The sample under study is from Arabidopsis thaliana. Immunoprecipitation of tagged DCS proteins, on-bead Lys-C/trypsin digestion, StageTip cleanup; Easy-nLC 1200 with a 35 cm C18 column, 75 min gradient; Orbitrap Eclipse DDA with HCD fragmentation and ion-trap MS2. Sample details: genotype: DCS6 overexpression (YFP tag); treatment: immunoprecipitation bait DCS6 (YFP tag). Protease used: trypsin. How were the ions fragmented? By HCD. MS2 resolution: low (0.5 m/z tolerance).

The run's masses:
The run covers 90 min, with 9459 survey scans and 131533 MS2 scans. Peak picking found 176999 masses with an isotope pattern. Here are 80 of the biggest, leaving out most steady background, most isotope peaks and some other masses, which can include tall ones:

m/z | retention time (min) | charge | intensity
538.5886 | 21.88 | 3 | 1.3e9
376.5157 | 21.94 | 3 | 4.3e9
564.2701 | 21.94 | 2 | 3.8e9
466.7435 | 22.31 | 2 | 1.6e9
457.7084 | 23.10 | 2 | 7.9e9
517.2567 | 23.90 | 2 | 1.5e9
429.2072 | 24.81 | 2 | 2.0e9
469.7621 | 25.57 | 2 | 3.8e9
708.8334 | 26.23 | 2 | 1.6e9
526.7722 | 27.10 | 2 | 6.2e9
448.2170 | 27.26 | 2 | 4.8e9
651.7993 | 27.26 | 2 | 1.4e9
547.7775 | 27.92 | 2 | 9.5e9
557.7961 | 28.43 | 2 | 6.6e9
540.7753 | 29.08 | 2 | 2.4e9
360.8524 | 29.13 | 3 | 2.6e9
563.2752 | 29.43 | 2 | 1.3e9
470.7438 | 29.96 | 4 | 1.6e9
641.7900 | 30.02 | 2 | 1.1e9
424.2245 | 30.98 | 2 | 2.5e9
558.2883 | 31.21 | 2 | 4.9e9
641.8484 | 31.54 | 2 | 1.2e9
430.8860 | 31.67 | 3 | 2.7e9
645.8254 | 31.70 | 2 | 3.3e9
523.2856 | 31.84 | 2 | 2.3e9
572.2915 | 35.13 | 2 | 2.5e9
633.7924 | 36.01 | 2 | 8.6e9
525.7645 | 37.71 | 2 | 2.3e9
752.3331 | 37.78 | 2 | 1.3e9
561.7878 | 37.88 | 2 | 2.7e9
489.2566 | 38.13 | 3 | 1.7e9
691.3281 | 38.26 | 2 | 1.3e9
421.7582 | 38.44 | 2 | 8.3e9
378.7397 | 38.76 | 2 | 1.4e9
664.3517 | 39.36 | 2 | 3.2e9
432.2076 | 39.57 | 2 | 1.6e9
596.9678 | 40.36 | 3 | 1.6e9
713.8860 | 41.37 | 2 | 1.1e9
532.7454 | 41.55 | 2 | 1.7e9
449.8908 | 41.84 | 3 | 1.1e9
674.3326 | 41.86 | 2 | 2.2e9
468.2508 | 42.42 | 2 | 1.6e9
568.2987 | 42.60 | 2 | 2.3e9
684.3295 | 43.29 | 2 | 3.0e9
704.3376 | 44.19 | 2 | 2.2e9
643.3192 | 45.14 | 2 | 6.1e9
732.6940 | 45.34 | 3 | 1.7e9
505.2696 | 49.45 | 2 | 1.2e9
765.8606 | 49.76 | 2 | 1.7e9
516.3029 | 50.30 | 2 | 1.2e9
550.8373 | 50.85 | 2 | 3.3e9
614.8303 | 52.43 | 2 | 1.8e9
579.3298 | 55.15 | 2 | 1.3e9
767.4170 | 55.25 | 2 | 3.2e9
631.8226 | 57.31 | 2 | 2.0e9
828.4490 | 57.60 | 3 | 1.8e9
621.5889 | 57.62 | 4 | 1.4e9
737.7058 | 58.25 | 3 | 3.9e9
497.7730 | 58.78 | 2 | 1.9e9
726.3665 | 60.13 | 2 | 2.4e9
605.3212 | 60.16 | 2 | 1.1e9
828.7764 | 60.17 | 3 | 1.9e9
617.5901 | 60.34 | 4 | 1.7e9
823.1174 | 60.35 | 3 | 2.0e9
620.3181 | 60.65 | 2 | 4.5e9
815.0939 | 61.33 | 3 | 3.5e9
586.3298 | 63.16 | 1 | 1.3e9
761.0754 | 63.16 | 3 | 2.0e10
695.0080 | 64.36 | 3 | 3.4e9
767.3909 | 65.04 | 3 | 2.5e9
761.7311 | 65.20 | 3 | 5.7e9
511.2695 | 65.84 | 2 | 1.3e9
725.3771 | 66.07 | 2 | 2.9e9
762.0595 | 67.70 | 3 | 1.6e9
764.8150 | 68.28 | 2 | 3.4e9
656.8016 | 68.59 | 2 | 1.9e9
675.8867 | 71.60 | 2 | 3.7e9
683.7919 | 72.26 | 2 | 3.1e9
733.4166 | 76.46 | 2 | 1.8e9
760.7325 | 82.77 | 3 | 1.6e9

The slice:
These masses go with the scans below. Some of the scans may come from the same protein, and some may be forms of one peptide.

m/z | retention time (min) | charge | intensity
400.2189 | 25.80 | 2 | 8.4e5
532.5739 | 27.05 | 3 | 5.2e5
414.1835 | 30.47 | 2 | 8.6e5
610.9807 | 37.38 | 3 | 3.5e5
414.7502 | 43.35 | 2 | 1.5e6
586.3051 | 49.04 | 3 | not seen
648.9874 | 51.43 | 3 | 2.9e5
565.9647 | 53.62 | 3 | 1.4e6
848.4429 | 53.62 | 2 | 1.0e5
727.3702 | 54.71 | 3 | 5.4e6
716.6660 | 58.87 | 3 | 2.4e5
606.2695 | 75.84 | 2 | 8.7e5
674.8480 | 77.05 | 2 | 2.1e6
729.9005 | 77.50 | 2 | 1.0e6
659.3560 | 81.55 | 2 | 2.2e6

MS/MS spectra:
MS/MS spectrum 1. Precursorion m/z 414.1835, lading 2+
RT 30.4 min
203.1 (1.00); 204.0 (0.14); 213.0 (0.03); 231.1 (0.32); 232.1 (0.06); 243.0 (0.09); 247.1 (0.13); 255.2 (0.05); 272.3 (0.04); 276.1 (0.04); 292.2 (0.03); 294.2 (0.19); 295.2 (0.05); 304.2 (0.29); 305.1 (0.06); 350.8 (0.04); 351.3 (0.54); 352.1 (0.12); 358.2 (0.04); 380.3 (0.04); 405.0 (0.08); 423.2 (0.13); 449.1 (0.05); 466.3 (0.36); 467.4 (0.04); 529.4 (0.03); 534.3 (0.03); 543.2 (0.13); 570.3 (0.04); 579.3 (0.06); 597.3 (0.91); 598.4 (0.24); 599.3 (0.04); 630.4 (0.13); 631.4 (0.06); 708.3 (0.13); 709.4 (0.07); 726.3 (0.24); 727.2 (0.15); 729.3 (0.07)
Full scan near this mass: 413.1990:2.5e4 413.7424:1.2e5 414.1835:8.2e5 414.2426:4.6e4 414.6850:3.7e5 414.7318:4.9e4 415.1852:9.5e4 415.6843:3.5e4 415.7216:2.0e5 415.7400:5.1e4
Candidates:
1. TEMDGFK: 0.99
Peak identities:
203.1 (1.00) (a2); 204.0 (0.14) (n/a); 213.0 (0.03) (b2-H2O); 231.1 (0.32) (b2); 232.1 (0.06) (n/a); 243.0 (0.09) (n/a); 247.1 (0.13) (n/a); 255.2 (0.05) (n/a); 272.3 (0.04) (n/a); 276.1 (0.04) (y2-H2O); 292.2 (0.03) (n/a); 294.2 (0.19) (y2); 295.2 (0.05) (n/a); 304.2 (0.29) (n/a); 305.1 (0.06) (n/a); 350.8 (0.04) (n/a); 351.3 (0.54) (y3); 352.1 (0.12) (y3 iso1); 358.2 (0.04) (n/a); 380.3 (0.04) (n/a); 405.0 (0.08) (n/a); 423.2 (0.13) (n/a); 449.1 (0.05) (n/a); 466.3 (0.36) (y4); 467.4 (0.04) (y4 iso1); 529.4 (0.03) (n/a); 534.3 (0.03) (b5); 543.2 (0.13) (n/a); 570.3 (0.04) (n/a); 579.3 (0.06) (y5-H2O); 597.3 (0.91) (y5); 598.4 (0.24) (y5 iso1); 599.3 (0.04) (n/a); 630.4 (0.13) (n/a); 631.4 (0.06) (n/a); 708.3 (0.13) (y6-H2O); 709.4 (0.07) (n/a); 726.3 (0.24) (y6); 727.2 (0.15) (n/a); 729.3 (0.07) (n/a)

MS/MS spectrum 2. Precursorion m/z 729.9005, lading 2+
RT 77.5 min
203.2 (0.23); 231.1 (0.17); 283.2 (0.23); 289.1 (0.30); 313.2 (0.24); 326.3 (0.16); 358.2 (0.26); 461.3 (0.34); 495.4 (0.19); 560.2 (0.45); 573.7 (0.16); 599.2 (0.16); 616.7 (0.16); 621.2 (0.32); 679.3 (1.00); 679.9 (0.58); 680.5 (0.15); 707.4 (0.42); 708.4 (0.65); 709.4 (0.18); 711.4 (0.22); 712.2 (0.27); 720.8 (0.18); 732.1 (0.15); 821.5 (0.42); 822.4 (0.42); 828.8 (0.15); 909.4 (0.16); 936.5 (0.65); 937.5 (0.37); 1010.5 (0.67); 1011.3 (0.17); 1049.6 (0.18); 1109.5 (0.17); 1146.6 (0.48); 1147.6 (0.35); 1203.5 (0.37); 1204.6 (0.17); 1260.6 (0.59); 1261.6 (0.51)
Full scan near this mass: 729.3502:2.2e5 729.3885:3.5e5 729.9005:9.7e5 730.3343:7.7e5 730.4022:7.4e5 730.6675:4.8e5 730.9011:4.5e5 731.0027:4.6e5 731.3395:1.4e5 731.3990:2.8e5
Candidates:
1. TPGGPLDLSSVLFR: 0.99
Peak identities:
203.2 (0.23) (n/a); 231.1 (0.17) (n/a); 283.2 (0.23) (n/a); 289.1 (0.30) (n/a); 313.2 (0.24) (b4); 326.3 (0.16) (n/a); 358.2 (0.26) (n/a); 461.3 (0.34) (n/a); 495.4 (0.19) (a6); 560.2 (0.45) (n/a); 573.7 (0.16) (y10²⁺); 599.2 (0.16) (n/a); 616.7 (0.16) (n/a); 621.2 (0.32) (n/a); 679.3 (1.00) (y13²⁺); 679.9 (0.58) (n/a); 680.5 (0.15) (n/a); 707.4 (0.42) (n/a); 708.4 (0.65) (y6); 709.4 (0.18) (y6 iso1); 711.4 (0.22) (n/a); 712.2 (0.27) (n/a); 720.8 (0.18) (prec-H2O²⁺); 732.1 (0.15) (n/a); 821.5 (0.42) (y7); 822.4 (0.42) (n/a); 828.8 (0.15) (n/a); 909.4 (0.16) (n/a); 936.5 (0.65) (y8); 937.5 (0.37) (y8 iso1); 1010.5 (0.67) (n/a); 1011.3 (0.17) (n/a); 1049.6 (0.18) (y9); 1109.5 (0.17) (n/a); 1146.6 (0.48) (y10); 1147.6 (0.35) (y10 iso1); 1203.5 (0.37) (y11); 1204.6 (0.17) (y11 iso1); 1260.6 (0.59) (y12); 1261.6 (0.51) (y12 iso1)

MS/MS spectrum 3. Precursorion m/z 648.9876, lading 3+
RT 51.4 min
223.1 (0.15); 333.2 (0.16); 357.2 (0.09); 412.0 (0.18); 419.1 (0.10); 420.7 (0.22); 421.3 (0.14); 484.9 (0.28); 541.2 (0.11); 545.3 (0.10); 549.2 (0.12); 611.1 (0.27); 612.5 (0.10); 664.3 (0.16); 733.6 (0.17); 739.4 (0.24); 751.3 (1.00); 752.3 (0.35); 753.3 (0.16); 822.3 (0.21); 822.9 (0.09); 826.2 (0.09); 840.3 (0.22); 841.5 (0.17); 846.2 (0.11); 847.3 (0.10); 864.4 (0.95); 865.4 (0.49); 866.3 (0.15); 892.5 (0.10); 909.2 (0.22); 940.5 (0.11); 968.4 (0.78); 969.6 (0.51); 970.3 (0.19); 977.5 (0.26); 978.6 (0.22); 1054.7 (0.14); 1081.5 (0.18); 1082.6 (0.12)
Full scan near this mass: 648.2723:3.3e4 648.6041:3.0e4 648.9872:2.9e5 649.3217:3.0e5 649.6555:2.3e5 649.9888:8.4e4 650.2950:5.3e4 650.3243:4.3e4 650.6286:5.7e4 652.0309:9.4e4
Candidates:
1. GAPRPMETQIISDDTWK: 0.99
Peak identities:
223.1 (0.15) (n/a); 333.2 (0.16) (y2); 357.2 (0.09) (n/a); 412.0 (0.18) (n/a); 419.1 (0.10) (n/a); 420.7 (0.22) (b8²⁺); 421.3 (0.14) (n/a); 484.9 (0.28) (b9²⁺); 541.2 (0.11) (b10²⁺); 545.3 (0.10) (n/a); 549.2 (0.12) (y4); 611.1 (0.27) (n/a); 612.5 (0.10) (n/a); 664.3 (0.16) (y5); 733.6 (0.17) (n/a); 739.4 (0.24) (b7); 751.3 (1.00) (y6); 752.3 (0.35) (y6 iso1); 753.3 (0.16) (n/a); 822.3 (0.21) (n/a); 822.9 (0.09) (n/a); 826.2 (0.09) (n/a); 840.3 (0.22) (b8); 841.5 (0.17) (n/a); 846.2 (0.11) (n/a); 847.3 (0.10) (n/a); 864.4 (0.95) (y7); 865.4 (0.49) (y7 iso1); 866.3 (0.15) (n/a); 892.5 (0.10) (n/a); 909.2 (0.22) (y15²⁺); 940.5 (0.11) (n/a); 968.4 (0.78) (b9); 969.6 (0.51) (b9 iso1); 970.3 (0.19) (n/a); 977.5 (0.26) (y8); 978.6 (0.22) (n/a); 1054.7 (0.14) (n/a); 1081.5 (0.18) (b10); 1082.6 (0.12) (b10 iso1)

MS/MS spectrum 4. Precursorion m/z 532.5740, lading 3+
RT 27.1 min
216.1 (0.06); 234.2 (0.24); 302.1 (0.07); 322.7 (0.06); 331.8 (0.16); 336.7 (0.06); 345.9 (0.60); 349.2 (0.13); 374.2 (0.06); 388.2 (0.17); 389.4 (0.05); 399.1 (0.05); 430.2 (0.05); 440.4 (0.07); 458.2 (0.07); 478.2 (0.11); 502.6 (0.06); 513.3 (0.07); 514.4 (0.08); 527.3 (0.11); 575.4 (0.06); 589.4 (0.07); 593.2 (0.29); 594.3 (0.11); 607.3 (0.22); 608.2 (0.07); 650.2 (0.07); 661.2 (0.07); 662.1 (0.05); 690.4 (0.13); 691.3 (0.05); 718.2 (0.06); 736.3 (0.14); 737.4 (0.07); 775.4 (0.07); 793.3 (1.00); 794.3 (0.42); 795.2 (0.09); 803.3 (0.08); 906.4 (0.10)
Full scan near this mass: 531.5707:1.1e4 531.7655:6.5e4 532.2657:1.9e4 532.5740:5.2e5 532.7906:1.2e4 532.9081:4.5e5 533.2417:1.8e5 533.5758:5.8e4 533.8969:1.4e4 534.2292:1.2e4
Candidates:
1. YKDGEPLGEEEDSK: 0.99
Peak identities:
216.1 (0.06) (y2-H2O); 234.2 (0.24) (y2); 302.1 (0.07) (n/a); 322.7 (0.06) (n/a); 331.8 (0.16) (n/a); 336.7 (0.06) (n/a); 345.9 (0.60) (b6²⁺); 349.2 (0.13) (y3); 374.2 (0.06) (n/a); 388.2 (0.17) (y7-H2O²⁺); 389.4 (0.05) (n/a); 399.1 (0.05) (n/a); 430.2 (0.05) (n/a); 440.4 (0.07) (n/a); 458.2 (0.07) (n/a); 478.2 (0.11) (y4); 502.6 (0.06) (n/a); 513.3 (0.07) (n/a); 514.4 (0.08) (n/a); 527.3 (0.11) (n/a); 575.4 (0.06) (n/a); 589.4 (0.07) (n/a); 593.2 (0.29) (b5); 594.3 (0.11) (b5 iso1); 607.3 (0.22) (y5); 608.2 (0.07) (y5 iso1); 650.2 (0.07) (n/a); 661.2 (0.07) (n/a); 662.1 (0.05) (n/a); 690.4 (0.13) (b6); 691.3 (0.05) (b6 iso1); 718.2 (0.06) (y6-H2O); 736.3 (0.14) (y6); 737.4 (0.07) (y6 iso1); 775.4 (0.07) (n/a); 793.3 (1.00) (y7); 794.3 (0.42) (y7 iso1); 795.2 (0.09) (n/a); 803.3 (0.08) (b7); 906.4 (0.10) (y8)

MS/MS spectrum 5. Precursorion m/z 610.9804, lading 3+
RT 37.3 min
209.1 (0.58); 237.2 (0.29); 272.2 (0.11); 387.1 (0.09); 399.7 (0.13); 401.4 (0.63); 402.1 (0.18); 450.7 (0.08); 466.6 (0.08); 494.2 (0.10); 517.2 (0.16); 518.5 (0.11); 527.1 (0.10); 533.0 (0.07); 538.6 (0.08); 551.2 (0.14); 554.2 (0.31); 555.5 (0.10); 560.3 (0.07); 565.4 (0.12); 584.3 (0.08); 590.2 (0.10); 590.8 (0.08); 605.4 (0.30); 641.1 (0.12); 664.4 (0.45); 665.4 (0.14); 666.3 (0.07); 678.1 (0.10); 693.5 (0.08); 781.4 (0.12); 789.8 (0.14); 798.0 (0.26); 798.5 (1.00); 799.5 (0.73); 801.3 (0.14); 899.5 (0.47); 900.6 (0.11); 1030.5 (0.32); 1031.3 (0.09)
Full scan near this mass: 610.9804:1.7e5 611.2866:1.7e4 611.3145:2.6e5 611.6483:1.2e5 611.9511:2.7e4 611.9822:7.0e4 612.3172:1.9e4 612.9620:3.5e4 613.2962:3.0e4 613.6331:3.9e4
Candidates:
1. HVGQEIHMTPSITQPR: 0.99
Peak identities:
209.1 (0.58) (a2); 237.2 (0.29) (b2); 272.2 (0.11) (y2); 387.1 (0.09) (n/a); 399.7 (0.13) (y7²⁺); 401.4 (0.63) (b7²⁺); 402.1 (0.18) (n/a); 450.7 (0.08) (y8²⁺); 466.6 (0.08) (b8²⁺); 494.2 (0.10) (n/a); 517.2 (0.16) (b9²⁺); 518.5 (0.11) (n/a); 527.1 (0.10) (n/a); 533.0 (0.07) (n/a); 538.6 (0.08) (n/a); 551.2 (0.14) (b5); 554.2 (0.31) (n/a); 555.5 (0.10) (n/a); 560.3 (0.07) (n/a); 565.4 (0.12) (n/a); 584.3 (0.08) (y10²⁺); 590.2 (0.10) (n/a); 590.8 (0.08) (n/a); 605.4 (0.30) (n/a); 641.1 (0.12) (y11²⁺); 664.4 (0.45) (b6); 665.4 (0.14) (b6 iso1); 666.3 (0.07) (n/a); 678.1 (0.10) (n/a); 693.5 (0.08) (n/a); 781.4 (0.12) (y7-NH3); 789.8 (0.14) (n/a); 798.0 (0.26) (y14²⁺); 798.5 (1.00) (y7); 799.5 (0.73) (n/a); 801.3 (0.14) (b7); 899.5 (0.47) (y8); 900.6 (0.11) (y8 iso1); 1030.5 (0.32) (y9); 1031.3 (0.09) (y9 iso1)

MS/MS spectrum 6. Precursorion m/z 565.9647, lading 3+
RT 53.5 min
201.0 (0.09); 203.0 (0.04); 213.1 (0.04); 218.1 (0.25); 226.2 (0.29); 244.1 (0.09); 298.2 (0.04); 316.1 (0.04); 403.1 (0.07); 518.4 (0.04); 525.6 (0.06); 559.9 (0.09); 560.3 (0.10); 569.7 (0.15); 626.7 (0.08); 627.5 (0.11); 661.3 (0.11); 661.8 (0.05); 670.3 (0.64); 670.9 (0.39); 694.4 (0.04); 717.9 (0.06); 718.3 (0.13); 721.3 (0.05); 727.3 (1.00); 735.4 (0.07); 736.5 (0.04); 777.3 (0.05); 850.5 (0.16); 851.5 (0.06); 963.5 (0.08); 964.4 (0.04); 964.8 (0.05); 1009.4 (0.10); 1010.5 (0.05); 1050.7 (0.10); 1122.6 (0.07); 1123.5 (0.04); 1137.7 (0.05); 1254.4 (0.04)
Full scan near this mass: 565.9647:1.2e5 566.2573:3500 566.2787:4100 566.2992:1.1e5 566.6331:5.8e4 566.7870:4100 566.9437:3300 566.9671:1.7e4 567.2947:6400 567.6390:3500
Candidates:
1. GSVLSDSSLDKEFIAK: 0.99
Peak identities:
201.0 (0.09) (y2-NH3); 203.0 (0.04) (n/a); 213.1 (0.04) (n/a); 218.1 (0.25) (y2); 226.2 (0.29) (b3-H2O); 244.1 (0.09) (b3); 298.2 (0.04) (n/a); 316.1 (0.04) (n/a); 403.1 (0.07) (n/a); 518.4 (0.04) (n/a); 525.6 (0.06) (n/a); 559.9 (0.09) (prec-H2O³⁺); 560.3 (0.10) (n/a); 569.7 (0.15) (y10²⁺); 626.7 (0.08) (y11²⁺); 627.5 (0.11) (n/a); 661.3 (0.11) (y12-H2O²⁺); 661.8 (0.05) (n/a); 670.3 (0.64) (y12²⁺); 670.9 (0.39) (n/a); 694.4 (0.04) (n/a); 717.9 (0.06) (y13-H2O²⁺); 718.3 (0.13) (n/a); 721.3 (0.05) (n/a); 727.3 (1.00) (y13²⁺); 735.4 (0.07) (y6); 736.5 (0.04) (n/a); 777.3 (0.05) (n/a); 850.5 (0.16) (y7); 851.5 (0.06) (y7 iso1); 963.5 (0.08) (y8); 964.4 (0.04) (y8 iso1); 964.8 (0.05) (n/a); 1009.4 (0.10) (n/a); 1010.5 (0.05) (n/a); 1050.7 (0.10) (y9); 1122.6 (0.07) (n/a); 1123.5 (0.04) (n/a); 1137.7 (0.05) (y10); 1254.4 (0.04) (n/a)

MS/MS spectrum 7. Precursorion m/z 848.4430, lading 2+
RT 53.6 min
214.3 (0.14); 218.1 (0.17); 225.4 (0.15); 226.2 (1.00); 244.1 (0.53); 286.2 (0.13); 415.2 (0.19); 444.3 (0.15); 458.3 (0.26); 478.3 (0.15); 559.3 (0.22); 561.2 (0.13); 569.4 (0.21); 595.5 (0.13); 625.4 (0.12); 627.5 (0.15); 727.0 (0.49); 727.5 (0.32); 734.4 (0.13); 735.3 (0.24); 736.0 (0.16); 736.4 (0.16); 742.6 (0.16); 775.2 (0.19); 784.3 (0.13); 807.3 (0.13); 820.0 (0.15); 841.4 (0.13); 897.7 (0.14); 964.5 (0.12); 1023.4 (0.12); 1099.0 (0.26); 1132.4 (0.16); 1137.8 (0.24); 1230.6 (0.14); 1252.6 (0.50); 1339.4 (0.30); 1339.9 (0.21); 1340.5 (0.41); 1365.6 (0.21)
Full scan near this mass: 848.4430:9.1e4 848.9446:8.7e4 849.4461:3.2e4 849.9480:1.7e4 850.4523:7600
The same neutral mass as scan 6, at another charge and at about the same time. The peaks in common include scan 6's b3, y2, y6, y10, y10²⁺ and y13²⁺.
Candidates:
1. GSVLSDSSLDKEFIAK: 0.99
Peak identities:
214.3 (0.14) (n/a); 218.1 (0.17) (y2); 225.4 (0.15) (n/a); 226.2 (1.00) (b3-H2O); 244.1 (0.53) (b3); 286.2 (0.13) (n/a); 415.2 (0.19) (n/a); 444.3 (0.15) (b5); 458.3 (0.26) (n/a); 478.3 (0.15) (y4); 559.3 (0.22) (b6); 561.2 (0.13) (n/a); 569.4 (0.21) (y10²⁺); 595.5 (0.13) (n/a); 625.4 (0.12) (n/a); 627.5 (0.15) (n/a); 727.0 (0.49) (y13²⁺); 727.5 (0.32) (n/a); 734.4 (0.13) (n/a); 735.3 (0.24) (y6); 736.0 (0.16) (n/a); 736.4 (0.16) (n/a); 742.6 (0.16) (n/a); 775.2 (0.19) (n/a); 784.3 (0.13) (n/a); 807.3 (0.13) (n/a); 820.0 (0.15) (y15²⁺); 841.4 (0.13) (n/a); 897.7 (0.14) (n/a); 964.5 (0.12) (n/a); 1023.4 (0.12) (n/a); 1099.0 (0.26) (n/a); 1132.4 (0.16) (n/a); 1137.8 (0.24) (y10); 1230.6 (0.14) (n/a); 1252.6 (0.50) (y11); 1339.4 (0.30) (n/a); 1339.9 (0.21) (y12); 1340.5 (0.41) (n/a); 1365.6 (0.21) (b13)

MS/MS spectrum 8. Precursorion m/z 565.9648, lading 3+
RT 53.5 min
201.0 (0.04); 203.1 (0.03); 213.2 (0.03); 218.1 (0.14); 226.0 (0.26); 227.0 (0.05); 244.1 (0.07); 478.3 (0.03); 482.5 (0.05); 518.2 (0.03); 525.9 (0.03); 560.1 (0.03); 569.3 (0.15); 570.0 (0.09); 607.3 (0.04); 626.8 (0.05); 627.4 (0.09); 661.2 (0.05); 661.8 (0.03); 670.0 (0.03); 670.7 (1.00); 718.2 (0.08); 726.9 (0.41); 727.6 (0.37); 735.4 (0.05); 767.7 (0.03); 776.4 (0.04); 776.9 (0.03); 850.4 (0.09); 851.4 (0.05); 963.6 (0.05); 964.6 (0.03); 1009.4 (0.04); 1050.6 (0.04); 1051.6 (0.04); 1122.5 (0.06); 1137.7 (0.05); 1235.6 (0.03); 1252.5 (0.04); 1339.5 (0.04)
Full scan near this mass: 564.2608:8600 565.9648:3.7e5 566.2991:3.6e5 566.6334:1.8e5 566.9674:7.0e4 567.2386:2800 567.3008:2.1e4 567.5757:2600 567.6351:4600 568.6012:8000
The same precursor as scan 6 and at about the same time. The peaks in common include that scan's y6, y7, y8, y9, y10²⁺, y11²⁺, y12²⁺ and y13²⁺.
Candidates:
1. GSVLSDSSLDKEFIAK: 0.99
Peak identities:
201.0 (0.04) (n/a); 203.1 (0.03) (n/a); 213.2 (0.03) (n/a); 218.1 (0.14) (y2); 226.0 (0.26) (b3-H2O); 227.0 (0.05) (n/a); 244.1 (0.07) (b3); 478.3 (0.03) (y4); 482.5 (0.05) (y8²⁺); 518.2 (0.03) (n/a); 525.9 (0.03) (y9²⁺); 560.1 (0.03) (n/a); 569.3 (0.15) (y10²⁺); 570.0 (0.09) (n/a); 607.3 (0.04) (y5); 626.8 (0.05) (y11²⁺); 627.4 (0.09) (n/a); 661.2 (0.05) (n/a); 661.8 (0.03) (n/a); 670.0 (0.03) (n/a); 670.7 (1.00) (y12²⁺); 718.2 (0.08) (y13-H2O²⁺ or y13-NH3²⁺); 726.9 (0.41) (y13²⁺); 727.6 (0.37) (n/a); 735.4 (0.05) (y6); 767.7 (0.03) (n/a); 776.4 (0.04) (y14²⁺); 776.9 (0.03) (n/a); 850.4 (0.09) (y7); 851.4 (0.05) (y7 iso1); 963.6 (0.05) (y8); 964.6 (0.03) (y8 iso1); 1009.4 (0.04) (n/a); 1050.6 (0.04) (y9); 1051.6 (0.04) (n/a); 1122.5 (0.06) (n/a); 1137.7 (0.05) (n/a); 1235.6 (0.03) (y11-NH3); 1252.5 (0.04) (y11); 1339.5 (0.04) (y12)

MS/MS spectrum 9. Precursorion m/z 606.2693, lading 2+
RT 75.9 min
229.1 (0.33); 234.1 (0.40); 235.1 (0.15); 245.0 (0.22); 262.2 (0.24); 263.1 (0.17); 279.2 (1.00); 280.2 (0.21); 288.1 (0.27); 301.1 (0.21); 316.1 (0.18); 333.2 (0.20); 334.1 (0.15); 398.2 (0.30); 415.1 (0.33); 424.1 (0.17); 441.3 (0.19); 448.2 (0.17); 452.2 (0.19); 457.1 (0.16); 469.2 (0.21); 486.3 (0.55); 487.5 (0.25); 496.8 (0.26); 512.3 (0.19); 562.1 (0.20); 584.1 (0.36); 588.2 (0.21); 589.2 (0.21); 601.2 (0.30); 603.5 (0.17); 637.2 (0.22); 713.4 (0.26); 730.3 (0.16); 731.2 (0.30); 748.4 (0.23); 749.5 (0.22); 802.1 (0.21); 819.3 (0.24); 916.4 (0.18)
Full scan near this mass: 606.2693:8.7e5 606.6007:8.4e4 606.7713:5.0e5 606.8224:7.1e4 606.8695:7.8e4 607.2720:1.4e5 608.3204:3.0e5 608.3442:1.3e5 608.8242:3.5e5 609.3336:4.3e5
Candidates:
1. DANNADFANFL: 0.99
Peak identities:
229.1 (0.33) (n/a); 234.1 (0.40) (n/a); 235.1 (0.15) (n/a); 245.0 (0.22) (n/a); 262.2 (0.24) (n/a); 263.1 (0.17) (n/a); 279.2 (1.00) (y2); 280.2 (0.21) (n/a); 288.1 (0.27) (n/a); 301.1 (0.21) (b3); 316.1 (0.18) (n/a); 333.2 (0.20) (n/a); 334.1 (0.15) (n/a); 398.2 (0.30) (b4-NH3); 415.1 (0.33) (b4); 424.1 (0.17) (n/a); 441.3 (0.19) (n/a); 448.2 (0.17) (n/a); 452.2 (0.19) (n/a); 457.1 (0.16) (n/a); 469.2 (0.21) (b5-NH3); 486.3 (0.55) (b5); 487.5 (0.25) (b5 iso1); 496.8 (0.26) (n/a); 512.3 (0.19) (n/a); 562.1 (0.20) (n/a); 584.1 (0.36) (n/a); 588.2 (0.21) (n/a); 589.2 (0.21) (n/a); 601.2 (0.30) (b6); 603.5 (0.17) (n/a); 637.2 (0.22) (n/a); 713.4 (0.26) (n/a); 730.3 (0.16) (b7-H2O); 731.2 (0.30) (n/a); 748.4 (0.23) (b7); 749.5 (0.22) (n/a); 802.1 (0.21) (n/a); 819.3 (0.24) (b8); 916.4 (0.18) (b9-NH3)

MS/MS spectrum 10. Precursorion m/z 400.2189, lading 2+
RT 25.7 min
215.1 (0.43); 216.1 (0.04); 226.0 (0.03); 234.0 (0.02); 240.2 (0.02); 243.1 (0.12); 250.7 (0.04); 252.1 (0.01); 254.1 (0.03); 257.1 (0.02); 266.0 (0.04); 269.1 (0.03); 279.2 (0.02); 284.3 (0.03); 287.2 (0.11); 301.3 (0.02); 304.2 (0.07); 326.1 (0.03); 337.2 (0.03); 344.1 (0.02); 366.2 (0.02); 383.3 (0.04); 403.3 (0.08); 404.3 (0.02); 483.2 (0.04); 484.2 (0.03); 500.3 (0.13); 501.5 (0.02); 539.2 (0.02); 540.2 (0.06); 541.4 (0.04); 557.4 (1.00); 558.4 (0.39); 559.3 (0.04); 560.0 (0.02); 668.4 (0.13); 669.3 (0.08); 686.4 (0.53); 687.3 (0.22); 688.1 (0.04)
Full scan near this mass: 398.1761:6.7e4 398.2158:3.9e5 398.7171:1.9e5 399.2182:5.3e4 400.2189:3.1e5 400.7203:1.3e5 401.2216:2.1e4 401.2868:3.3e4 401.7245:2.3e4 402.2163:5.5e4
Candidates:
1. IEGPVER: 0.99
Peak identities:
215.1 (0.43) (a2); 216.1 (0.04) (n/a); 226.0 (0.03) (n/a); 234.0 (0.02) (n/a); 240.2 (0.02) (n/a); 243.1 (0.12) (b2); 250.7 (0.04) (y4²⁺); 252.1 (0.01) (n/a); 254.1 (0.03) (n/a); 257.1 (0.02) (n/a); 266.0 (0.04) (n/a); 269.1 (0.03) (n/a); 279.2 (0.02) (n/a); 284.3 (0.03) (n/a); 287.2 (0.11) (y2-NH3); 301.3 (0.02) (n/a); 304.2 (0.07) (y2); 326.1 (0.03) (n/a); 337.2 (0.03) (n/a); 344.1 (0.02) (n/a); 366.2 (0.02) (n/a); 383.3 (0.04) (n/a); 403.3 (0.08) (y3); 404.3 (0.02) (y3 iso1); 483.2 (0.04) (n/a); 484.2 (0.03) (n/a); 500.3 (0.13) (y4); 501.5 (0.02) (n/a); 539.2 (0.02) (n/a); 540.2 (0.06) (n/a); 541.4 (0.04) (n/a); 557.4 (1.00) (y5); 558.4 (0.39) (y5 iso1); 559.3 (0.04) (n/a); 560.0 (0.02) (n/a); 668.4 (0.13) (y6-H2O); 669.3 (0.08) (n/a); 686.4 (0.53) (y6); 687.3 (0.22) (y6 iso1); 688.1 (0.04) (n/a)

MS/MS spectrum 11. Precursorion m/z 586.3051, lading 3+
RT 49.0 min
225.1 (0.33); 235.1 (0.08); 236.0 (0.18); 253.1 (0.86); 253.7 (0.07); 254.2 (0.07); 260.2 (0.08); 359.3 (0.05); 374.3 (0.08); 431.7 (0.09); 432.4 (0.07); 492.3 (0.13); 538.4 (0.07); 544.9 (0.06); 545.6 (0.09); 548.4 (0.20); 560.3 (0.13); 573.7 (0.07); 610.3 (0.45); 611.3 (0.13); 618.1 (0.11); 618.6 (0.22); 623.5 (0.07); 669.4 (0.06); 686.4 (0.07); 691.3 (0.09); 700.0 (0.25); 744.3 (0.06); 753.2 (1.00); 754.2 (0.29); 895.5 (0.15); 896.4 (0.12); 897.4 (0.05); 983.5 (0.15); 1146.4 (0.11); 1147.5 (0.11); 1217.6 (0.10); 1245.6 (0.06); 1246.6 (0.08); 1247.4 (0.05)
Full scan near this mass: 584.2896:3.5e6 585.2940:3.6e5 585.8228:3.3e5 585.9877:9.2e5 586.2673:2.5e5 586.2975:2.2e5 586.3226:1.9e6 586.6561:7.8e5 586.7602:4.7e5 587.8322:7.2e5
Candidates:
1. DHPLRQDPEFYVLK: 0.99
Peak identities:
225.1 (0.33) (a2); 235.1 (0.08) (b2-H2O); 236.0 (0.18) (n/a); 253.1 (0.86) (b2); 253.7 (0.07) (n/a); 254.2 (0.07) (n/a); 260.2 (0.08) (y2); 359.3 (0.05) (y3); 374.3 (0.08) (b6²⁺); 431.7 (0.09) (b7²⁺); 432.4 (0.07) (n/a); 492.3 (0.13) (n/a); 538.4 (0.07) (n/a); 544.9 (0.06) (b9²⁺); 545.6 (0.09) (n/a); 548.4 (0.20) (n/a); 560.3 (0.13) (n/a); 573.7 (0.07) (n/a); 610.3 (0.45) (n/a); 611.3 (0.13) (n/a); 618.1 (0.11) (n/a); 618.6 (0.22) (b10²⁺); 623.5 (0.07) (n/a); 669.4 (0.06) (y5); 686.4 (0.07) (n/a); 691.3 (0.09) (b11-NH3²⁺ or b11-H2O²⁺); 700.0 (0.25) (b11²⁺); 744.3 (0.06) (n/a); 753.2 (1.00) (y12²⁺); 754.2 (0.29) (n/a); 895.5 (0.15) (y7); 896.4 (0.12) (n/a); 897.4 (0.05) (n/a); 983.5 (0.15) (n/a); 1146.4 (0.11) (n/a); 1147.5 (0.11) (n/a); 1217.6 (0.10) (b10-H2O); 1245.6 (0.06) (n/a); 1246.6 (0.08) (n/a); 1247.4 (0.05) (n/a)

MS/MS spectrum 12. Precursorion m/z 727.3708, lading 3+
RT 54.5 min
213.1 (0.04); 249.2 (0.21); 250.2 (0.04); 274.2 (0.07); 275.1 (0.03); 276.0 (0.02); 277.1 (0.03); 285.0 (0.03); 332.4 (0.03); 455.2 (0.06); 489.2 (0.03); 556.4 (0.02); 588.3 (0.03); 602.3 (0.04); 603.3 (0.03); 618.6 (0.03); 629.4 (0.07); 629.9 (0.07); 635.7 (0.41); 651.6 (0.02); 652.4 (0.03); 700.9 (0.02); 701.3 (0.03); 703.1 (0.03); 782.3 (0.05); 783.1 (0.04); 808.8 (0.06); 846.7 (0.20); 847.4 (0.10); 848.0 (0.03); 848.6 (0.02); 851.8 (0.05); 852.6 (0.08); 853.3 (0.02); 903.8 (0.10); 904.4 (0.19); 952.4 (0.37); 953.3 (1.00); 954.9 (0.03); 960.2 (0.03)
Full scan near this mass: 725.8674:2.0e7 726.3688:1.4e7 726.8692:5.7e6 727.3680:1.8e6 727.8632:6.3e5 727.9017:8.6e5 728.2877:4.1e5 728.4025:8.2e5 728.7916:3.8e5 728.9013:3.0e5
Candidates:
1. YLPDQYRPISETDINSIR: 0.90
Peak identities:
213.1 (0.04) (n/a); 249.2 (0.21) (a2); 250.2 (0.04) (n/a); 274.2 (0.07) (n/a); 275.1 (0.03) (n/a); 276.0 (0.02) (n/a); 277.1 (0.03) (b2); 285.0 (0.03) (n/a); 332.4 (0.03) (n/a); 455.2 (0.06) (n/a); 489.2 (0.03) (n/a); 556.4 (0.02) (n/a); 588.3 (0.03) (n/a); 602.3 (0.04) (y5); 603.3 (0.03) (n/a); 618.6 (0.03) (n/a); 629.4 (0.07) (n/a); 629.9 (0.07) (n/a); 635.7 (0.41) (y16³⁺); 651.6 (0.02) (n/a); 652.4 (0.03) (n/a); 700.9 (0.02) (y12²⁺); 701.3 (0.03) (n/a); 703.1 (0.03) (n/a); 782.3 (0.05) (y13²⁺); 783.1 (0.04) (n/a); 808.8 (0.06) (n/a); 846.7 (0.20) (y14²⁺ or b14²⁺); 847.4 (0.10) (n/a); 848.0 (0.03) (n/a); 848.6 (0.02) (n/a); 851.8 (0.05) (n/a); 852.6 (0.08) (n/a); 853.3 (0.02) (n/a); 903.8 (0.10) (n/a); 904.4 (0.19) (y15²⁺); 952.4 (0.37) (y16²⁺); 953.3 (1.00) (n/a); 954.9 (0.03) (n/a); 960.2 (0.03) (n/a)

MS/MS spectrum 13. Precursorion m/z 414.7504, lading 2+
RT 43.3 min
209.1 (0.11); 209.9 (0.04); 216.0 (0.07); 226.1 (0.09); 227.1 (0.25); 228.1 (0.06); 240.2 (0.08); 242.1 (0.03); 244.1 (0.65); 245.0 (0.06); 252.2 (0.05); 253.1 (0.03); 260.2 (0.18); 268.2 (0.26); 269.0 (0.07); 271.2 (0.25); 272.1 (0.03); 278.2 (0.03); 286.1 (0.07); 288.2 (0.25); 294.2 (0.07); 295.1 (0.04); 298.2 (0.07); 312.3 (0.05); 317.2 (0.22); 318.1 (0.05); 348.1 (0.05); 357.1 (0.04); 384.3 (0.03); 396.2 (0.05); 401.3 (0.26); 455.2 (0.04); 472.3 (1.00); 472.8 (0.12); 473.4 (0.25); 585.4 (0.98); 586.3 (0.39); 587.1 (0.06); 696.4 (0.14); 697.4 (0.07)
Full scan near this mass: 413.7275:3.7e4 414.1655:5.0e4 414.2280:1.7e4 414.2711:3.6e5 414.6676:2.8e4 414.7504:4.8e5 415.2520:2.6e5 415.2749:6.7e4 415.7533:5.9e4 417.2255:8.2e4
Candidates:
1. RSLLDPK: 0.35
2. DQIAIIR: 0.30
The evidence is split between these peptides.
Peak identities (first sequence):
209.1 (0.11) (n/a); 209.9 (0.04) (n/a); 216.0 (0.07) (n/a); 226.1 (0.09) (b2-H2O or y2-H2O); 227.1 (0.25) (b2-NH3 or y2-NH3); 228.1 (0.06) (n/a); 240.2 (0.08) (n/a); 242.1 (0.03) (n/a); 244.1 (0.65) (y2 or b2); 245.0 (0.06) (n/a); 252.2 (0.05) (n/a); 253.1 (0.03) (n/a); 260.2 (0.18) (n/a); 268.2 (0.26) (n/a); 269.0 (0.07) (n/a); 271.2 (0.25) (n/a); 272.1 (0.03) (n/a); 278.2 (0.03) (n/a); 286.1 (0.07) (n/a); 288.2 (0.25) (n/a); 294.2 (0.07) (n/a); 295.1 (0.04) (n/a); 298.2 (0.07) (n/a); 312.3 (0.05) (n/a); 317.2 (0.22) (n/a); 318.1 (0.05) (n/a); 348.1 (0.05) (n/a); 357.1 (0.04) (n/a); 384.3 (0.03) (n/a); 396.2 (0.05) (n/a); 401.3 (0.26) (n/a); 455.2 (0.04) (n/a); 472.3 (1.00) (y4); 472.8 (0.12) (n/a); 473.4 (0.25) (n/a); 585.4 (0.98) (y5); 586.3 (0.39) (y5 iso1); 587.1 (0.06) (n/a); 696.4 (0.14) (n/a); 697.4 (0.07) (n/a)

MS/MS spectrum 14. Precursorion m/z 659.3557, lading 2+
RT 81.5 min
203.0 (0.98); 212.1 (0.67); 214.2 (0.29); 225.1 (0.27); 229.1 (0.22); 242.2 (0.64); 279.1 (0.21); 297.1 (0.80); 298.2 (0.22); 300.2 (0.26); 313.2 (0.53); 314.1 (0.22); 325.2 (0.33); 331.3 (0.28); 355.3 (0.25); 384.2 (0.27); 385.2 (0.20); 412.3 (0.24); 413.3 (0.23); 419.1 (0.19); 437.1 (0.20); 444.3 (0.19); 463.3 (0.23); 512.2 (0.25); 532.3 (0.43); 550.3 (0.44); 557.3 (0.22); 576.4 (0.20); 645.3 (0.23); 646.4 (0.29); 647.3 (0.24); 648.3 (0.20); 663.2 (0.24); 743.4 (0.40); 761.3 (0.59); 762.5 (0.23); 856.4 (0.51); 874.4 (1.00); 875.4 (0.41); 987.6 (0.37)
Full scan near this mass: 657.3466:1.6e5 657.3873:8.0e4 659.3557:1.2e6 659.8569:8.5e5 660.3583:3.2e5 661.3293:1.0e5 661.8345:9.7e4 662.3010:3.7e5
Candidates:
1. GGPISYADIIQLA: 0.99
Peak identities:
203.0 (0.98) (y2); 212.1 (0.67) (b3); 214.2 (0.29) (n/a); 225.1 (0.27) (n/a); 229.1 (0.22) (n/a); 242.2 (0.64) (n/a); 279.1 (0.21) (n/a); 297.1 (0.80) (n/a); 298.2 (0.22) (n/a); 300.2 (0.26) (n/a); 313.2 (0.53) (y3-H2O); 314.1 (0.22) (n/a); 325.2 (0.33) (b4); 331.3 (0.28) (y3); 355.3 (0.25) (n/a); 384.2 (0.27) (a5); 385.2 (0.20) (n/a); 412.3 (0.24) (b5); 413.3 (0.23) (n/a); 419.1 (0.19) (n/a); 437.1 (0.20) (n/a); 444.3 (0.19) (y4); 463.3 (0.23) (n/a); 512.2 (0.25) (n/a); 532.3 (0.43) (n/a); 550.3 (0.44) (n/a); 557.3 (0.22) (y5 or b6-H2O); 576.4 (0.20) (n/a); 645.3 (0.23) (n/a); 646.4 (0.29) (b7); 647.3 (0.24) (n/a); 648.3 (0.20) (n/a); 663.2 (0.24) (n/a); 743.4 (0.40) (y7); 761.3 (0.59) (b8); 762.5 (0.23) (b8 iso1); 856.4 (0.51) (b9-H2O); 874.4 (1.00) (b9); 875.4 (0.41) (b9 iso1); 987.6 (0.37) (b10)

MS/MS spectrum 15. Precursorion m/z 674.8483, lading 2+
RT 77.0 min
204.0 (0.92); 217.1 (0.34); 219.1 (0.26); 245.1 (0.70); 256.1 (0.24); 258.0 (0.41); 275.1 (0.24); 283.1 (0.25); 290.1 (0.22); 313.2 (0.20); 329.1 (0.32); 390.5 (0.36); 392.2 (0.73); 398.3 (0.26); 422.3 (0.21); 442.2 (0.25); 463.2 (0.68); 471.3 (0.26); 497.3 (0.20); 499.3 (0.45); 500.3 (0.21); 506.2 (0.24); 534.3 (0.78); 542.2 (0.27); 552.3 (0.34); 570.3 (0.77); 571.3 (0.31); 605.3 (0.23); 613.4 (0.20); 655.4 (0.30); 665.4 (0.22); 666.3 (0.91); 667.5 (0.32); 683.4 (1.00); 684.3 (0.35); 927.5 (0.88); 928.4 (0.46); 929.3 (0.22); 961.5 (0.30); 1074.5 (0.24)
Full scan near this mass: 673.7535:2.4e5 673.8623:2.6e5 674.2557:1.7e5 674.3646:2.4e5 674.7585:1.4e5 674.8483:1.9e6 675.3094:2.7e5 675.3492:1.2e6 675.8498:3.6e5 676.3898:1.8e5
Candidates:
1. AIAGEAGLPFFAAN: 0.99
Peak identities:
204.0 (0.92) (y2); 217.1 (0.34) (n/a); 219.1 (0.26) (n/a); 245.1 (0.70) (n/a); 256.1 (0.24) (b3); 258.0 (0.41) (n/a); 275.1 (0.24) (y3); 283.1 (0.25) (n/a); 290.1 (0.22) (n/a); 313.2 (0.20) (b4); 329.1 (0.32) (n/a); 390.5 (0.36) (n/a); 392.2 (0.73) (n/a); 398.3 (0.26) (n/a); 422.3 (0.21) (y4); 442.2 (0.25) (b5); 463.2 (0.68) (n/a); 471.3 (0.26) (n/a); 497.3 (0.20) (n/a); 499.3 (0.45) (n/a); 500.3 (0.21) (n/a); 506.2 (0.24) (n/a); 534.3 (0.78) (n/a); 542.2 (0.27) (a7); 552.3 (0.34) (b7-H2O or y5-NH3); 570.3 (0.77) (b7); 571.3 (0.31) (b7 iso1); 605.3 (0.23) (n/a); 613.4 (0.20) (n/a); 655.4 (0.30) (n/a); 665.4 (0.22) (b8-H2O); 666.3 (0.91) (n/a); 667.5 (0.32) (n/a); 683.4 (1.00) (b8); 684.3 (0.35) (b8 iso1); 927.5 (0.88) (b10); 928.4 (0.46) (b10 iso1); 929.3 (0.22) (n/a); 961.5 (0.30) (n/a); 1074.5 (0.24) (b11)

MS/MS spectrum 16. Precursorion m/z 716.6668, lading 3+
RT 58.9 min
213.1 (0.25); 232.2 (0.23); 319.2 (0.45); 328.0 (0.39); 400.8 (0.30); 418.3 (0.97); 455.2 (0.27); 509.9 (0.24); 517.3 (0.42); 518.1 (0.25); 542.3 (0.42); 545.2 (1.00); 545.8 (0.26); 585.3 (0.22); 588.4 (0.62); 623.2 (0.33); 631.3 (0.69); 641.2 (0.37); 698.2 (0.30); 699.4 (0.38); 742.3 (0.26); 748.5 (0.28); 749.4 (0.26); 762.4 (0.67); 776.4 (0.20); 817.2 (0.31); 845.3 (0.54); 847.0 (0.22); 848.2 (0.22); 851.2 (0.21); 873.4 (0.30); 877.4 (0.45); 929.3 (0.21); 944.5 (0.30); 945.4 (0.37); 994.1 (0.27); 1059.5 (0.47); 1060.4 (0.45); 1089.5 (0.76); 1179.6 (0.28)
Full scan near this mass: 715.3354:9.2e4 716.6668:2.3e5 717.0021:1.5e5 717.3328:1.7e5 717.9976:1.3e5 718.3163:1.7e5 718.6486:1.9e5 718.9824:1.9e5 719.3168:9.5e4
Candidates:
1. SVMHSVGFVDPDDMNVVSGR: 0.99
Peak identities:
213.1 (0.25) (n/a); 232.2 (0.23) (y2); 319.2 (0.45) (y3); 328.0 (0.39) (n/a); 400.8 (0.30) (n/a); 418.3 (0.97) (y4); 455.2 (0.27) (b4); 509.9 (0.24) (n/a); 517.3 (0.42) (y5); 518.1 (0.25) (n/a); 542.3 (0.42) (b5); 545.2 (1.00) (y10²⁺); 545.8 (0.26) (n/a); 585.3 (0.22) (n/a); 588.4 (0.62) (n/a); 623.2 (0.33) (n/a); 631.3 (0.69) (y6); 641.2 (0.37) (b6); 698.2 (0.30) (b7); 699.4 (0.38) (n/a); 742.3 (0.26) (n/a); 748.5 (0.28) (n/a); 749.4 (0.26) (n/a); 762.4 (0.67) (y7); 776.4 (0.20) (n/a); 817.2 (0.31) (n/a); 845.3 (0.54) (b8); 847.0 (0.22) (n/a); 848.2 (0.22) (n/a); 851.2 (0.21) (n/a); 873.4 (0.30) (n/a); 877.4 (0.45) (y8); 929.3 (0.21) (n/a); 944.5 (0.30) (b9); 945.4 (0.37) (n/a); 994.1 (0.27) (n/a); 1059.5 (0.47) (b10); 1060.4 (0.45) (n/a); 1089.5 (0.76) (y10); 1179.6 (0.28) (n/a)

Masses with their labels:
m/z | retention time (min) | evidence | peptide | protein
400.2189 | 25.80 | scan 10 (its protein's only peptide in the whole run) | IEGPVER | PPOX1 (rests on one peptide)
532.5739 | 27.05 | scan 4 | YKDGEPLGEEEDSK | FTSHI4
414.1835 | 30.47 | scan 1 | TEMDGFK | FTSHI4
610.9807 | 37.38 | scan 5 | HVGQEIHMTPSITQPR | KEG
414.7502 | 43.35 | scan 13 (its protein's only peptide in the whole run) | RSLLDPK (only a guess) | non-specific serine/threonine protein kinase (A0A5S9Y0M6), if the peptide is right (rests on one peptide)
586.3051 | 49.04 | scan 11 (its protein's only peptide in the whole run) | DHPLRQDPEFYVLK | AXS2 (rests on one peptide)
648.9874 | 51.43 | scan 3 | GAPRPMETQIISDDTWK | FTSHI4
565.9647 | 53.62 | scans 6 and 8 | GSVLSDSSLDKEFIAK | MPA1
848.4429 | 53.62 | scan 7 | GSVLSDSSLDKEFIAK | MPA1
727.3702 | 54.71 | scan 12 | YLPDQYRPISETDINSIR | FTSHI4
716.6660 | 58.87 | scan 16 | SVMHSVGFVDPDDMNVVSGR | FEY
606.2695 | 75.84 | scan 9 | DANNADFANFL | MPA1
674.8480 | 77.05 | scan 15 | AIAGEAGLPFFAAN | FTSHI4
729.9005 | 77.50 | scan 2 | TPGGPLDLSSVLFR | CLPP6
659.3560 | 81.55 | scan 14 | GGPISYADIIQLA | TL29

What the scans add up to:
- Scans 1, 3, 4, 12 and 15: 5 peptides of Probable inactive ATP-dependent zinc metalloprotease FTSHI 4, chloroplastic (FTSHI4, F4KF14). These scans cover residues 181-194, 368-381, 445-451, 597-614 and 802-818 of its 855 residues.
- Scans 6, 7, 8 and 9: 2 peptides of Puromycin-sensitive aminopeptidase (MPA1, Q8H0S9). These scans cover residues 431-441 and 612-627 of its 883 residues.